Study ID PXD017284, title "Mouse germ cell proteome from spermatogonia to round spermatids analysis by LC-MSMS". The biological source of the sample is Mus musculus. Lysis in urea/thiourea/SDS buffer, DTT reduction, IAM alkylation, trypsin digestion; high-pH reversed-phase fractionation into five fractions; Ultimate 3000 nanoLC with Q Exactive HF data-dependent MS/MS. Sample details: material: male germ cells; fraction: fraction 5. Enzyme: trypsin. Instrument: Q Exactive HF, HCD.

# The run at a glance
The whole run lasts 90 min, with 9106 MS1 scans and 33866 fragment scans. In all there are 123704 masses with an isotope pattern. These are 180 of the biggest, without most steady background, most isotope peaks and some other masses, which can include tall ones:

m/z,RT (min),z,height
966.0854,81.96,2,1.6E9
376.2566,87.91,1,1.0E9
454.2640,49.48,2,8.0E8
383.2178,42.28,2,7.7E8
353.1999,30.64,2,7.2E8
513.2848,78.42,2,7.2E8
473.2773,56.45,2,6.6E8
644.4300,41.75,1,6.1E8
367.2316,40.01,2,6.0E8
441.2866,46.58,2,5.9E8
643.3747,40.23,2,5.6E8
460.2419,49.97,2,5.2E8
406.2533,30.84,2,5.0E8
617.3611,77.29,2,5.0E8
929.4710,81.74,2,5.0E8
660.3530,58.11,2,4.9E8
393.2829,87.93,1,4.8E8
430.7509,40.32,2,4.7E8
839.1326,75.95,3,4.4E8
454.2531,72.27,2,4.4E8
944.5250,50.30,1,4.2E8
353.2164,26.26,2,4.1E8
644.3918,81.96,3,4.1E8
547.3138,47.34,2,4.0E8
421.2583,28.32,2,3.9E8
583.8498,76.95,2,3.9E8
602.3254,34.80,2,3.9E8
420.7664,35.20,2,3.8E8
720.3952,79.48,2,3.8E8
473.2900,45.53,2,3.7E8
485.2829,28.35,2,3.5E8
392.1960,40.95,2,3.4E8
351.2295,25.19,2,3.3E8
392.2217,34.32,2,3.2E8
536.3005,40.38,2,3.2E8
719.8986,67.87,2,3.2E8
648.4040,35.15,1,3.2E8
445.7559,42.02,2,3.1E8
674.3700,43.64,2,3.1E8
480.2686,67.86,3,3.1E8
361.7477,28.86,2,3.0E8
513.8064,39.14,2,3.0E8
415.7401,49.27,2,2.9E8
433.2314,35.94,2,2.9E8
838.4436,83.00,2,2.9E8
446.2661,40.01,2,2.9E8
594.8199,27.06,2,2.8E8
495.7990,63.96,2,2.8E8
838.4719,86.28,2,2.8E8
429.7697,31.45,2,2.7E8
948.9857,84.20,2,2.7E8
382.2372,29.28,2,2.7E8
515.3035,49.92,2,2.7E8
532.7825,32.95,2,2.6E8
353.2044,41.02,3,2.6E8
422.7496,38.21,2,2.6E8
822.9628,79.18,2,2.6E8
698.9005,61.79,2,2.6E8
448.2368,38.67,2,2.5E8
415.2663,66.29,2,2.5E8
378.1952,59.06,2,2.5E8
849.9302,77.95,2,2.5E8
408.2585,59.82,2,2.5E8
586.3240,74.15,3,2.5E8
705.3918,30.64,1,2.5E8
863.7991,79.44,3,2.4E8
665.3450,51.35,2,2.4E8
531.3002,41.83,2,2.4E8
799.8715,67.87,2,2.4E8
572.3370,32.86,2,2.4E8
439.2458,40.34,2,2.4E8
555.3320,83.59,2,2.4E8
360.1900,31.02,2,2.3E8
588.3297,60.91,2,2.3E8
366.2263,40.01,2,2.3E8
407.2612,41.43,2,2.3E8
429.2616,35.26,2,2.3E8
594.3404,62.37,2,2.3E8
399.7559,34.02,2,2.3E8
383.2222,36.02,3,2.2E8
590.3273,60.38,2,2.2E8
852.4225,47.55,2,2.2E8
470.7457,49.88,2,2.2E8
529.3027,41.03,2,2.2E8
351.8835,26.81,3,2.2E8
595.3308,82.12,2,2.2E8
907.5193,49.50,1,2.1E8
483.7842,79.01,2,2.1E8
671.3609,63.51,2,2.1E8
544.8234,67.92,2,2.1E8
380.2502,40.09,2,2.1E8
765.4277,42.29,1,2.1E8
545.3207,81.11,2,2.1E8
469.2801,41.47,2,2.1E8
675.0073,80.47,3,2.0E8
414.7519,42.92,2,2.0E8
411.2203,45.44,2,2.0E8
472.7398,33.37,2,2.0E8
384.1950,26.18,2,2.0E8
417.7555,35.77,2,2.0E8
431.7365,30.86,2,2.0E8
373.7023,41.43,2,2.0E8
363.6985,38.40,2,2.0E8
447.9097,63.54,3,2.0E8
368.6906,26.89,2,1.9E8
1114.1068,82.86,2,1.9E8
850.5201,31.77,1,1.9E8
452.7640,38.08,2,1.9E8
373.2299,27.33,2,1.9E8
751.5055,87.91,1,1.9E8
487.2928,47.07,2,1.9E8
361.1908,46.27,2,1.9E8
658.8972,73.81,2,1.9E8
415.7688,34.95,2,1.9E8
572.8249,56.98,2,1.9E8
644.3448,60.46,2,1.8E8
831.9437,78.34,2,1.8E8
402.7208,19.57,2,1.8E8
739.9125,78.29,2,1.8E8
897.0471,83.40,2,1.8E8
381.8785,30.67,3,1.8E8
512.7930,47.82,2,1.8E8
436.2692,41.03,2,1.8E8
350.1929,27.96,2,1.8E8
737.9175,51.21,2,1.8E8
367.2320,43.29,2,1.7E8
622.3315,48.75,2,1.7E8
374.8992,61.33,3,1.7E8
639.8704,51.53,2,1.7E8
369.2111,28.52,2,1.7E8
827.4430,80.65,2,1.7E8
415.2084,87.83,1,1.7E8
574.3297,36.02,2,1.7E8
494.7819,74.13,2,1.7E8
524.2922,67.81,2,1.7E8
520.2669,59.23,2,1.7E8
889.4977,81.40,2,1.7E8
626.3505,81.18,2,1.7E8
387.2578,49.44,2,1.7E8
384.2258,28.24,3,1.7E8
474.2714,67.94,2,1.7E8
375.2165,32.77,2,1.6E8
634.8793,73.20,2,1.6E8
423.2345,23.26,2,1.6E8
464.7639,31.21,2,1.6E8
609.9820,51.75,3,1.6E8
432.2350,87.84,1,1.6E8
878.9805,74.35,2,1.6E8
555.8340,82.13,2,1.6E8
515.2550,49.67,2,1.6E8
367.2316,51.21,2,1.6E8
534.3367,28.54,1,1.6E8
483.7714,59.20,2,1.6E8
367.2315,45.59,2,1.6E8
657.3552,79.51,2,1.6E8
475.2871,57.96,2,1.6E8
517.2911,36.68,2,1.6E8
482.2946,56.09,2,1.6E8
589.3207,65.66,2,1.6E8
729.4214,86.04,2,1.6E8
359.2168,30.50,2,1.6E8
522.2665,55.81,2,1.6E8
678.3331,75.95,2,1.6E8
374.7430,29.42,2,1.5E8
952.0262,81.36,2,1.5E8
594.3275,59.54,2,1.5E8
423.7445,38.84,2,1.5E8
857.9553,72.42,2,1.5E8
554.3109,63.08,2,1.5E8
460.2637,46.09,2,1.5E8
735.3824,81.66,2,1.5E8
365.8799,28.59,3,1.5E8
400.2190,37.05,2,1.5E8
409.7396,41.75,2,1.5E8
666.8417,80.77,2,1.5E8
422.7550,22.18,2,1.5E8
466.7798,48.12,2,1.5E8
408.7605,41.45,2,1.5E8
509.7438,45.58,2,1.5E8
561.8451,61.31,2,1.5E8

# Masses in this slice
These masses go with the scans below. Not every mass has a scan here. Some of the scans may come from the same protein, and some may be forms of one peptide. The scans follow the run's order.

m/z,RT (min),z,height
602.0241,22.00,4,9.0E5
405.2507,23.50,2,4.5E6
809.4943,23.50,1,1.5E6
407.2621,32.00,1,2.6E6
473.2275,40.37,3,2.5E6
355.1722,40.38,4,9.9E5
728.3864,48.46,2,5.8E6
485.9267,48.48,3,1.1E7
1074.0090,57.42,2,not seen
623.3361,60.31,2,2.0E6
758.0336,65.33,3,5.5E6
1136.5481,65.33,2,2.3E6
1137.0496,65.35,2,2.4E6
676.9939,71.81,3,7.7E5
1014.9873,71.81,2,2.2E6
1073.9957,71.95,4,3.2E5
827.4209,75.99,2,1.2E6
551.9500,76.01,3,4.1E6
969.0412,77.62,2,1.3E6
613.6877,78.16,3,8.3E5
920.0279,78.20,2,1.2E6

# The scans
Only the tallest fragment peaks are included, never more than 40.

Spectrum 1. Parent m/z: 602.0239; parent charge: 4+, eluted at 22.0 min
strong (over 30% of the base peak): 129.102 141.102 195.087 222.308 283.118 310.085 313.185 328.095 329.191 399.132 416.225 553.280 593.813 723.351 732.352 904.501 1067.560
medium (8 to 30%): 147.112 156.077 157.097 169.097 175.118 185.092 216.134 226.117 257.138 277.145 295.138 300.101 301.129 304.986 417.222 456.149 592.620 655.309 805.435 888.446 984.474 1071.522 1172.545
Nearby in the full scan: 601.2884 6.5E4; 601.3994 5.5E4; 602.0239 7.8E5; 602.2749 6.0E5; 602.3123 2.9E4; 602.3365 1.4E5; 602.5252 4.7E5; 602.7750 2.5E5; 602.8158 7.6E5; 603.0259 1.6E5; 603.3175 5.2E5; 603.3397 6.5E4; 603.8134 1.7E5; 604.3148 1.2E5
First choice: C(+39.99)SPAGSSPSKPGHTSSSSGLHSPGR
Confidence: moderate, 70%
Protein: Ankyrin repeat and LEM domain-containing protein 2 (Ankle2, Q6P1H6), if the peptide is right
Peaks accounted for:
175.118 y1
329.191 y3
416.225 y4
553.280 y5
277.145 y5++
984.474 y10
1071.522 y11
1172.545 y12
655.309 y13++
732.352 y15++
888.446 y18++
592.620 y18+++
328.095 b3
399.132 b4
456.149 b5
723.351 y15-H2O++
310.085 b3-H2O
300.101 a3
141.102 int. PA-CO
157.097 int. SP-CO
169.097 int. PA
185.092 int. SP
195.087 int. GH
216.134 int. SK
226.117 int. PAG
313.185 int. PSK

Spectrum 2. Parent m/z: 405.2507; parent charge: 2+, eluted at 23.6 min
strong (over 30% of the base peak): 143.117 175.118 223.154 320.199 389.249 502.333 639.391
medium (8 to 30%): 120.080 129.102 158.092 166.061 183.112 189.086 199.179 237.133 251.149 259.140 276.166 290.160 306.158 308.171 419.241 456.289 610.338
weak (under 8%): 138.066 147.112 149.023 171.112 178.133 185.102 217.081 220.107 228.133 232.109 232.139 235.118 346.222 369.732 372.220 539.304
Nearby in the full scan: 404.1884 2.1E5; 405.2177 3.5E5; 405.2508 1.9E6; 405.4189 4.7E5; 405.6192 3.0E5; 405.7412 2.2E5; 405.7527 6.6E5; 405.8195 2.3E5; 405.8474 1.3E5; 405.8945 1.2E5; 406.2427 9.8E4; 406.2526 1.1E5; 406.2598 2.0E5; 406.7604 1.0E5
First choice: AVHILTR
Confidence: very strong, 99%
Protein: Nuclear exosome regulator NRDE2 (Nrde2, Q80XC6)
Peaks accounted for:
175.118 y1
276.166 y2
389.249 y3
502.333 y4
639.391 y5
320.199 y5++
369.732 y6++
171.112 b2
308.171 b3
158.092 y1-NH3
259.140 y2-NH3
372.220 y3-NH3
290.160 b3-H2O
143.117 a2
223.154 int. HI-CO
237.133 int. VH
251.149 int. HI

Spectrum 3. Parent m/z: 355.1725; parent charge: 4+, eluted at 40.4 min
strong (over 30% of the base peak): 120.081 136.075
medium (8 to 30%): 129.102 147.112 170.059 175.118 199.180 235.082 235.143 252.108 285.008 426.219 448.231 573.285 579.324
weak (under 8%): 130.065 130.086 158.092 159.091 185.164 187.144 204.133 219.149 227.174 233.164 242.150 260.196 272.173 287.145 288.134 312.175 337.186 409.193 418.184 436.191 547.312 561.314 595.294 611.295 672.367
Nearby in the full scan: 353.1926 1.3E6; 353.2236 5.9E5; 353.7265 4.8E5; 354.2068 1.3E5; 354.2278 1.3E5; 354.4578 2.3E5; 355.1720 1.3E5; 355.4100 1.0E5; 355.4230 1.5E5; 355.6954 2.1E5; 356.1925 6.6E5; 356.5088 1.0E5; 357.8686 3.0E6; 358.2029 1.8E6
First choice: NHPSFYVFNHR
Confidence: very strong, 99%
Protein: ER membrane protein complex subunit 5 (Mmgt1, Q8K273)
Peaks accounted for:
175.118 y1
312.175 y2
426.219 y3
573.285 y4
287.145 y4++
252.108 b2
436.191 b4
158.092 y1-NH3
409.193 y3-NH3
235.082 b2-NH3
418.184 b4-H2O
120.081 imm(F)
136.075 imm(Y)

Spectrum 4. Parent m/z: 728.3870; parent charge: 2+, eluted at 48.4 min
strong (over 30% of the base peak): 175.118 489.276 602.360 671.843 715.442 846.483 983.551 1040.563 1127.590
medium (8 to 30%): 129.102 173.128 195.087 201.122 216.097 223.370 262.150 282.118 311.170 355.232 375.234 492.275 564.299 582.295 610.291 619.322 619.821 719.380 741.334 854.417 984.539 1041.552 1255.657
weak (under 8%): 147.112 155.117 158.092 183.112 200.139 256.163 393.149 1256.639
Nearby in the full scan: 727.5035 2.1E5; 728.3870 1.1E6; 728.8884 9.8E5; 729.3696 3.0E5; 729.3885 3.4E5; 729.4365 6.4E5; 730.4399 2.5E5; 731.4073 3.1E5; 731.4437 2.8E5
First choice: LSQSGHMLLNLSR
Confidence: very strong, 99%
Protein: E3 SUMO-protein ligase RanBP2 (Ranbp2, Q9ERU9)
Peaks accounted for:
175.118 y1
262.150 y2
375.234 y3
489.276 y4
602.360 y5
715.442 y6
846.483 y7
983.551 y8
492.275 y8++
1040.563 y9
1127.590 y10
564.299 y10++
1255.657 y11
671.843 y12++
201.122 b2
610.291 b6
741.334 b7
854.417 b8
158.092 y1-NH3
619.322 y11-H2O++
619.821 y11-NH3++
183.112 b2-H2O
311.170 b3-H2O
173.128 a2
582.295 a6
719.380 precursor-H2O++
195.087 int. GH
216.097 int. SQ
282.118 int. SGH

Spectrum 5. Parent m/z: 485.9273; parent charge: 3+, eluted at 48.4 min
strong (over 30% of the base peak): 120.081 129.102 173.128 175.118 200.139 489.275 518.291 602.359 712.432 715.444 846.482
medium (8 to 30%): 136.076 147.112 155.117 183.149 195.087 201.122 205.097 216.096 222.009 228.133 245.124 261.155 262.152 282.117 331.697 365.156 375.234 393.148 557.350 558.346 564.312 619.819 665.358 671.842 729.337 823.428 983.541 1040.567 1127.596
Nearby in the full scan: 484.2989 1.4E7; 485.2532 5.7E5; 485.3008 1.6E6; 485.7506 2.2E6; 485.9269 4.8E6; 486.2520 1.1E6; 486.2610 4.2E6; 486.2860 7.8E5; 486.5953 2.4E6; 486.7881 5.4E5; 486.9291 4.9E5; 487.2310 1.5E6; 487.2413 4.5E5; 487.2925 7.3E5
Same neutral mass as scan 4, at another charge and at about the same time. The peaks in common include scan 4's y4, y5, y6, y7, y8, y9, y10 and y12++.
First choice: LSQSGHMLLNLSR
Confidence: very strong, 99%
Protein: E3 SUMO-protein ligase RanBP2 (Ranbp2, Q9ERU9)
Peaks accounted for:
175.118 y1
262.152 y2
375.234 y3
489.275 y4
602.359 y5
715.444 y6
846.482 y7
983.541 y8
1040.567 y9
1127.596 y10
671.842 y12++
201.122 b2
245.124 y2-NH3
619.819 y11-NH3++
173.128 a2
195.087 int. GH
200.139 int. LN-CO
216.096 int. SQ
228.133 int. LN
282.117 int. SGH

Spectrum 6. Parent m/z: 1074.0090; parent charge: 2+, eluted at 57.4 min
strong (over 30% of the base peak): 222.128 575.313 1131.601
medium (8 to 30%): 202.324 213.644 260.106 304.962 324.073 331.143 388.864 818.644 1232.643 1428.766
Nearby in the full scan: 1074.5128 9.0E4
First choice: C(+57.02)VAC(+57.02)NNPVTPSLSTAPPSFK
Confidence: strong, 90%
Protein: E3 SUMO-protein ligase RanBP2 (Ranbp2, Q9ERU9)
Peaks accounted for:
575.313 y5
1131.601 y11
1232.643 y12
1428.766 y14
260.106 b2
331.143 b3

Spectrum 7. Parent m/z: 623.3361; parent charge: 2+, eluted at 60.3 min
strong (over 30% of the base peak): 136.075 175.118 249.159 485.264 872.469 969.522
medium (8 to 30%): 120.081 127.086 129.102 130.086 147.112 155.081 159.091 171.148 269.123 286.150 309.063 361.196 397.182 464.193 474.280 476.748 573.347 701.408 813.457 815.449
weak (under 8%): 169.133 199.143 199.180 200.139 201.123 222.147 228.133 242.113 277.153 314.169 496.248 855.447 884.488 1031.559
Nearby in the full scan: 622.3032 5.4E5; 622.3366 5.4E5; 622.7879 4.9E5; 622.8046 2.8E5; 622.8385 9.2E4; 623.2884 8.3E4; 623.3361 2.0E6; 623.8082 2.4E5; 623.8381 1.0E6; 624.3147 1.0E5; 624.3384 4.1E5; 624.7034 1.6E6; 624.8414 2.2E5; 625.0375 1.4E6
First choice: LYPGNQVLWR
Confidence: very strong, 99%
Protein: Nuclear exosome regulator NRDE2 (Nrde2, Q80XC6)
Peaks accounted for:
175.118 y1
361.196 y2
474.280 y3
573.347 y4
701.408 y5
815.449 y6
872.469 y7
969.522 y8
485.264 y8++
277.153 b2
855.447 y7-NH3
476.748 y8-NH3++
249.159 a2
127.086 int. PG-CO
155.081 int. PG
200.139 int. QV-CO
228.133 int. QV
269.123 int. PGN
397.182 int. PGNQ
496.248 int. PGNQV
136.075 imm(Y)
159.091 imm(W)

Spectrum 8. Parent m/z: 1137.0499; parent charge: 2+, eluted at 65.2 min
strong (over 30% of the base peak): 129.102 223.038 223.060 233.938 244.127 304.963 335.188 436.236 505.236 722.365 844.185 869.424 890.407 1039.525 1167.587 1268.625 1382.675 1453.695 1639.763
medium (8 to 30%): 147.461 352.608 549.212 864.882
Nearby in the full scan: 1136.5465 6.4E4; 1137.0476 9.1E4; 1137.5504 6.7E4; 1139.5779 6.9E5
First choice: DKNFQWANTGAAVFGTQTTSK via the M+1 peak
Confidence: very strong, 99%
Protein: E3 SUMO-protein ligase RanBP2 (Ranbp2, Q9ERU9)
Peaks accounted for:
335.188 y3
436.236 y4
722.365 y7
869.424 y8
1039.525 y10
1167.587 y12
1268.625 y13
1382.675 y14
1453.695 y15
244.127 b2
505.236 b4
890.407 b7
129.102 y1-H2O

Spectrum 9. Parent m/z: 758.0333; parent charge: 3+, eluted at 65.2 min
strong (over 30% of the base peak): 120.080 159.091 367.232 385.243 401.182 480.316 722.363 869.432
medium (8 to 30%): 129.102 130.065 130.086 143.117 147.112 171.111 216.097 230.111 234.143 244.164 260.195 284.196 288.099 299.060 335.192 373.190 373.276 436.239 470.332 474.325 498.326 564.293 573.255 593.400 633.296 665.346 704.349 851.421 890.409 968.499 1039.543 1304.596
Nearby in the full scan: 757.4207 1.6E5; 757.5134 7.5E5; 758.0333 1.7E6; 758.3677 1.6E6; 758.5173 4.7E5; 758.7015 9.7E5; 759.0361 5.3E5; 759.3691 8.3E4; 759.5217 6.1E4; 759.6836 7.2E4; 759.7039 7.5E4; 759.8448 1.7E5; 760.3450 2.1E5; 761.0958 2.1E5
First choice: DKNFQWANTGAAVFGTQTTSK
Confidence: very strong, 99%
Protein: E3 SUMO-protein ligase RanBP2 (Ranbp2, Q9ERU9)
Peaks accounted for:
147.112 y1
234.143 y2
335.192 y3
436.239 y4
564.293 y5
665.346 y6
722.363 y7
869.432 y8
968.499 y9
1039.543 y10
633.296 b5
890.409 b7
1304.596 b12
129.102 y1-H2O
130.086 y1-NH3
704.349 y7-H2O
851.421 y8-H2O
401.182 b6-H2O++
573.255 b10-NH3++
143.117 int. AV-CO
171.111 int. AV
216.097 int. NT
230.111 int. TQ
120.080 imm(F)
159.091 imm(W)

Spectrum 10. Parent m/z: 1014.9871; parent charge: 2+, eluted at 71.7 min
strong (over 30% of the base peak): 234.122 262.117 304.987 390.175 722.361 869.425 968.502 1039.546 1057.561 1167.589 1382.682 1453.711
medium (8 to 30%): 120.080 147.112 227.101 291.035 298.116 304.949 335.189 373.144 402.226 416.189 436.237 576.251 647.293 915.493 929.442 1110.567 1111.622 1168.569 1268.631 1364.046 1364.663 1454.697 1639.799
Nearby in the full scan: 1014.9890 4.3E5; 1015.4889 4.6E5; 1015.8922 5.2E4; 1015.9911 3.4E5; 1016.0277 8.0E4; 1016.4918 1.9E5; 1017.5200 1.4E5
Relative to scan 9, the neutral mass is about 243.12 Da lighter. The peaks in common include that scan's y1, y3, y4, y7, y8, y9 and y10. Shifted by that mass: scan 9's b5 to 390.175 (b3 here), b7 to 647.293 (b5 here).
First choice: NFQWANTGAAVFGTQTTSK
Confidence: very strong, 99%
Protein: E3 SUMO-protein ligase RanBP2 (Ranbp2, Q9ERU9)
Peaks accounted for:
147.112 y1
335.189 y3
436.237 y4
722.361 y7
869.425 y8
968.502 y9
1039.546 y10
1110.567 y11
1167.589 y12
1268.631 y13
1382.682 y14
1453.711 y15
1639.799 y16
262.117 b2
390.175 b3
576.251 b4
647.293 b5
1364.663 y14-H2O
373.144 b3-NH3
234.122 a2
120.080 imm(F)

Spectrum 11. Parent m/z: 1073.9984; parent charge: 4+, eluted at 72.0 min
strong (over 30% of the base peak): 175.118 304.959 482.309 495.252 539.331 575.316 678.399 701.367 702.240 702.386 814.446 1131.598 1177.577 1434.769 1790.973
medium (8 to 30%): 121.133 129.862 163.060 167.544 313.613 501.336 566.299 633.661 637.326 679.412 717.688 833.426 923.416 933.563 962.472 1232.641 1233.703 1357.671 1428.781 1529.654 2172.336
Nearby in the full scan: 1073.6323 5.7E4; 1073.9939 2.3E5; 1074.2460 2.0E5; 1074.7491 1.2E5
First choice: LPPQQHIYAYSQQMHTPPVQSSSAC(+57.02)MFSQEMYGPPLR via the M+1 peak
Confidence: strong, 90%
Protein: E3 SUMO-protein ligase RanBP2 (Ranbp2, Q9ERU9)
Peaks accounted for:
175.118 y1
482.309 y4
539.331 y5
702.386 y6
833.426 y7
962.472 y8
1177.577 y10
701.367 b6
814.446 b7

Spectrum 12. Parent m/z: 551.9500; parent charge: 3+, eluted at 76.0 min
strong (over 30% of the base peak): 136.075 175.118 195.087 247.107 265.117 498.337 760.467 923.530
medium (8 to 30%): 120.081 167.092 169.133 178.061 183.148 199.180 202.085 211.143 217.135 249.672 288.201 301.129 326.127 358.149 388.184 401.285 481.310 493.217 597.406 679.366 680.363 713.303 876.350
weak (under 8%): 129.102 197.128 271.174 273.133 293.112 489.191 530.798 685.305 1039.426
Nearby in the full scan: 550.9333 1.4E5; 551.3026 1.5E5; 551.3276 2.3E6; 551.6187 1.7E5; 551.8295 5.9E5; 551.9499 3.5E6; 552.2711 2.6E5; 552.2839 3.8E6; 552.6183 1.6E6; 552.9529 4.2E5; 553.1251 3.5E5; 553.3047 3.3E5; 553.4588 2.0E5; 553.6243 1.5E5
First choice: EYLMGHYYVPLLR
Confidence: very strong, 99%
Protein: Ankyrin repeat and LEM domain-containing protein 2 (Ankle2, Q6P1H6)
Peaks accounted for:
175.118 y1
288.201 y2
401.285 y3
498.337 y4
249.672 y4++
597.406 y5
760.467 y6
923.530 y7
530.798 y8++
293.112 b2
271.174 y2-NH3
481.310 y4-NH3
388.184 b3-H2O
713.303 b6-H2O
1039.426 b8-H2O
265.117 a2
167.092 int. GH-CO
169.133 int. VP-CO
183.148 int. PL-CO
195.087 int. GH
197.128 int. VP
211.143 int. PL
273.133 int. HY-CO
301.129 int. HY
326.127 int. MGH
358.149 int. GHY
489.191 int. MGHY
136.075 imm(Y)

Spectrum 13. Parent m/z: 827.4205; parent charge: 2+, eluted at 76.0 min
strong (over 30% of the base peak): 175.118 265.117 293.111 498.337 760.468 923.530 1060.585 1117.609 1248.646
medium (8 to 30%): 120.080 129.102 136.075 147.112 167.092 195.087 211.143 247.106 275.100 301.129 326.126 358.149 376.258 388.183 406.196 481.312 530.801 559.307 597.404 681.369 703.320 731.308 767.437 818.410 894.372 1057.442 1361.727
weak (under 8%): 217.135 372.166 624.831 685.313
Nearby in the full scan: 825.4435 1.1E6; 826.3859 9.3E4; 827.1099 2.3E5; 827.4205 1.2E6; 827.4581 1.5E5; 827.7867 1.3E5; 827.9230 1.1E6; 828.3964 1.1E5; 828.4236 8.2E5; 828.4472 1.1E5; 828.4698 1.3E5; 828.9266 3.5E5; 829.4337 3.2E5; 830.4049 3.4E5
The same neutral mass as scan 12, at another charge and at about the same time. Shared peaks include scan 12's b2, y1, y4, y5, y6, y7 and y8++.
First choice: EYLMGHYYVPLLR
Confidence: very strong, 99%
Protein: Ankyrin repeat and LEM domain-containing protein 2 (Ankle2, Q6P1H6)
Peaks accounted for:
175.118 y1
498.337 y4
597.404 y5
760.468 y6
923.530 y7
1060.585 y8
530.801 y8++
1117.609 y9
559.307 y9++
1248.646 y10
624.831 y10++
1361.727 y11
681.369 y11++
293.111 b2
406.196 b3
731.308 b6
894.372 b7
1057.442 b8
481.312 y4-NH3
275.100 b2-H2O
388.183 b3-H2O
265.117 a2
703.320 a6
818.410 precursor-H2O++
167.092 int. GH-CO
195.087 int. GH
211.143 int. PL
301.129 int. HY
326.126 int. MGH
358.149 int. GHY
136.075 imm(Y)

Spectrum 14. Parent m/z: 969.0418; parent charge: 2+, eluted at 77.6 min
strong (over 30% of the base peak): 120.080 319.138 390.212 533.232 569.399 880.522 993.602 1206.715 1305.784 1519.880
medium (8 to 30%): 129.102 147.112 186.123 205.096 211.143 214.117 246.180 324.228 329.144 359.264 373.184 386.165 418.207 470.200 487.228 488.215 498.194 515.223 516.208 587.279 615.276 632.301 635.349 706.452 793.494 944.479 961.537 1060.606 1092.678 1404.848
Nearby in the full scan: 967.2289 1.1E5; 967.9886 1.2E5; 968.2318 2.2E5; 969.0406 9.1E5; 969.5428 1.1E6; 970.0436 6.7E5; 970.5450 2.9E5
First choice: FGNVDVVNVLSSHPLIVK
Confidence: very strong, 99%
Protein: Ankyrin repeat and LEM domain-containing protein 2 (Ankle2, Q6P1H6)
Peaks accounted for:
147.112 y1
246.180 y2
359.264 y3
569.399 y5
706.452 y6
793.494 y7
880.522 y8
993.602 y9
1092.678 y10
1206.715 y11
1305.784 y12
1404.848 y13
1519.880 y14
205.096 b2
319.138 b3
418.207 b4
533.232 b5
632.301 b6
944.479 b9
129.102 y1-H2O
515.223 b5-H2O
516.208 b5-NH3
615.276 b6-NH3
390.212 a4
186.123 int. NV-CO
211.143 int. PL
214.117 int. NV
324.228 int. PLI
329.144 int. NVD
386.165 int. GNVD
120.080 imm(F)

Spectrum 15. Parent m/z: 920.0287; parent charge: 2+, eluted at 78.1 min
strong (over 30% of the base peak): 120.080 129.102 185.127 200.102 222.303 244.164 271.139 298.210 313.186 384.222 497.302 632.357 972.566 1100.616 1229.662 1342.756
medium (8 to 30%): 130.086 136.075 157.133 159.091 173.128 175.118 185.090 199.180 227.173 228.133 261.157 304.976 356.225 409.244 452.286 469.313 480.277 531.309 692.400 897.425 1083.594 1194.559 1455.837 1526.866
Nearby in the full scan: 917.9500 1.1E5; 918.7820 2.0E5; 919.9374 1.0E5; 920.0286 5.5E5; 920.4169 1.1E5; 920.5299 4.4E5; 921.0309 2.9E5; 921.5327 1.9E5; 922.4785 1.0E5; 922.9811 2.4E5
First choice: LAQALLEQGGLLTSSLPK
Confidence: very strong, 99%
Protein: Ankyrin repeat and LEM domain-containing protein 2 (Ankle2, Q6P1H6)
Peaks accounted for:
244.164 y2
531.309 y5
632.357 y6
972.566 y10
1100.616 y11
1229.662 y12
1342.756 y13
1455.837 y14
1526.866 y15
185.127 b2
313.186 b3
384.222 b4
497.302 b5
129.102 y1-H2O
130.086 y1-NH3
1083.594 y11-NH3
480.277 b5-NH3
157.133 a2
356.225 a4
469.313 a5
199.180 int. LL-CO
200.102 int. AQ
227.173 int. LL
228.133 int. GGL
271.139 int. AQA
298.210 int. ALL

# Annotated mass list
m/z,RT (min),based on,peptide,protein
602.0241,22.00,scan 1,C(+39.99)SPAGSSPSKPGHTSSSSGLHSPGR (uncertain),"Ankle2, if the peptide is right"
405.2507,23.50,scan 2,AVHILTR,Nrde2
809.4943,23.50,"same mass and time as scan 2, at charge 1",AVHILTR,Nrde2
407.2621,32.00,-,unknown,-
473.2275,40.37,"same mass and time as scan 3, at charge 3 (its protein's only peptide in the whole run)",NHPSFYVFNHR,Mmgt1 (rests on one peptide)
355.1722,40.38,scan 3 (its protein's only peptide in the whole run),NHPSFYVFNHR,Mmgt1 (rests on one peptide)
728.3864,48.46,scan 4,LSQSGHMLLNLSR,Ranbp2
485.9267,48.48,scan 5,LSQSGHMLLNLSR,Ranbp2
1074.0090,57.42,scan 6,C(+57.02)VAC(+57.02)NNPVTPSLSTAPPSFK,Ranbp2
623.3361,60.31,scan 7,LYPGNQVLWR,Nrde2
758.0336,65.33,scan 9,DKNFQWANTGAAVFGTQTTSK,Ranbp2
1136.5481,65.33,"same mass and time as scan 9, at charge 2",DKNFQWANTGAAVFGTQTTSK,Ranbp2
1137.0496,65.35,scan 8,DKNFQWANTGAAVFGTQTTSK via the M+1 peak,Ranbp2
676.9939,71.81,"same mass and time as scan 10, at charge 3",NFQWANTGAAVFGTQTTSK,Ranbp2
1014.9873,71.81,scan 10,NFQWANTGAAVFGTQTTSK,Ranbp2
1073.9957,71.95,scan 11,LPPQQHIYAYSQQMHTPPVQSSSAC(+57.02)MFSQEMYGPPLR via the M+1 peak,Ranbp2
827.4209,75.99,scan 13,EYLMGHYYVPLLR,Ankle2
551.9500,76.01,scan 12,EYLMGHYYVPLLR,Ankle2
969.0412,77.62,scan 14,FGNVDVVNVLSSHPLIVK,Ankle2
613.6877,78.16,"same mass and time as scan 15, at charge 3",LAQALLEQGGLLTSSLPK,Ankle2
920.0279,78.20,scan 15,LAQALLEQGGLLTSSLPK,Ankle2

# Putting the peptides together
- Scans 2 and 7: 2 peptides of Nuclear exosome regulator NRDE2 (Nrde2, Q80XC6). These scans cover residues 854-860 and 1001-1010 of its 1172 residues.
- Scans 4, 5, 6, 8, 9, 10 and 11: 5 peptides of E3 SUMO-protein ligase RanBP2 (Ranbp2, Q9ERU9). These scans cover residues 351-363, 908-944, 1518-1537 and 2701-2721 of its 3053 residues.
- Scans 12, 13, 14 and 15: 3 peptides of Ankyrin repeat and LEM domain-containing protein 2 (Ankle2, Q6P1H6). These scans cover residues 108-125, 430-447 and 478-490 of its 964 residues. Scan 1 may belong here too.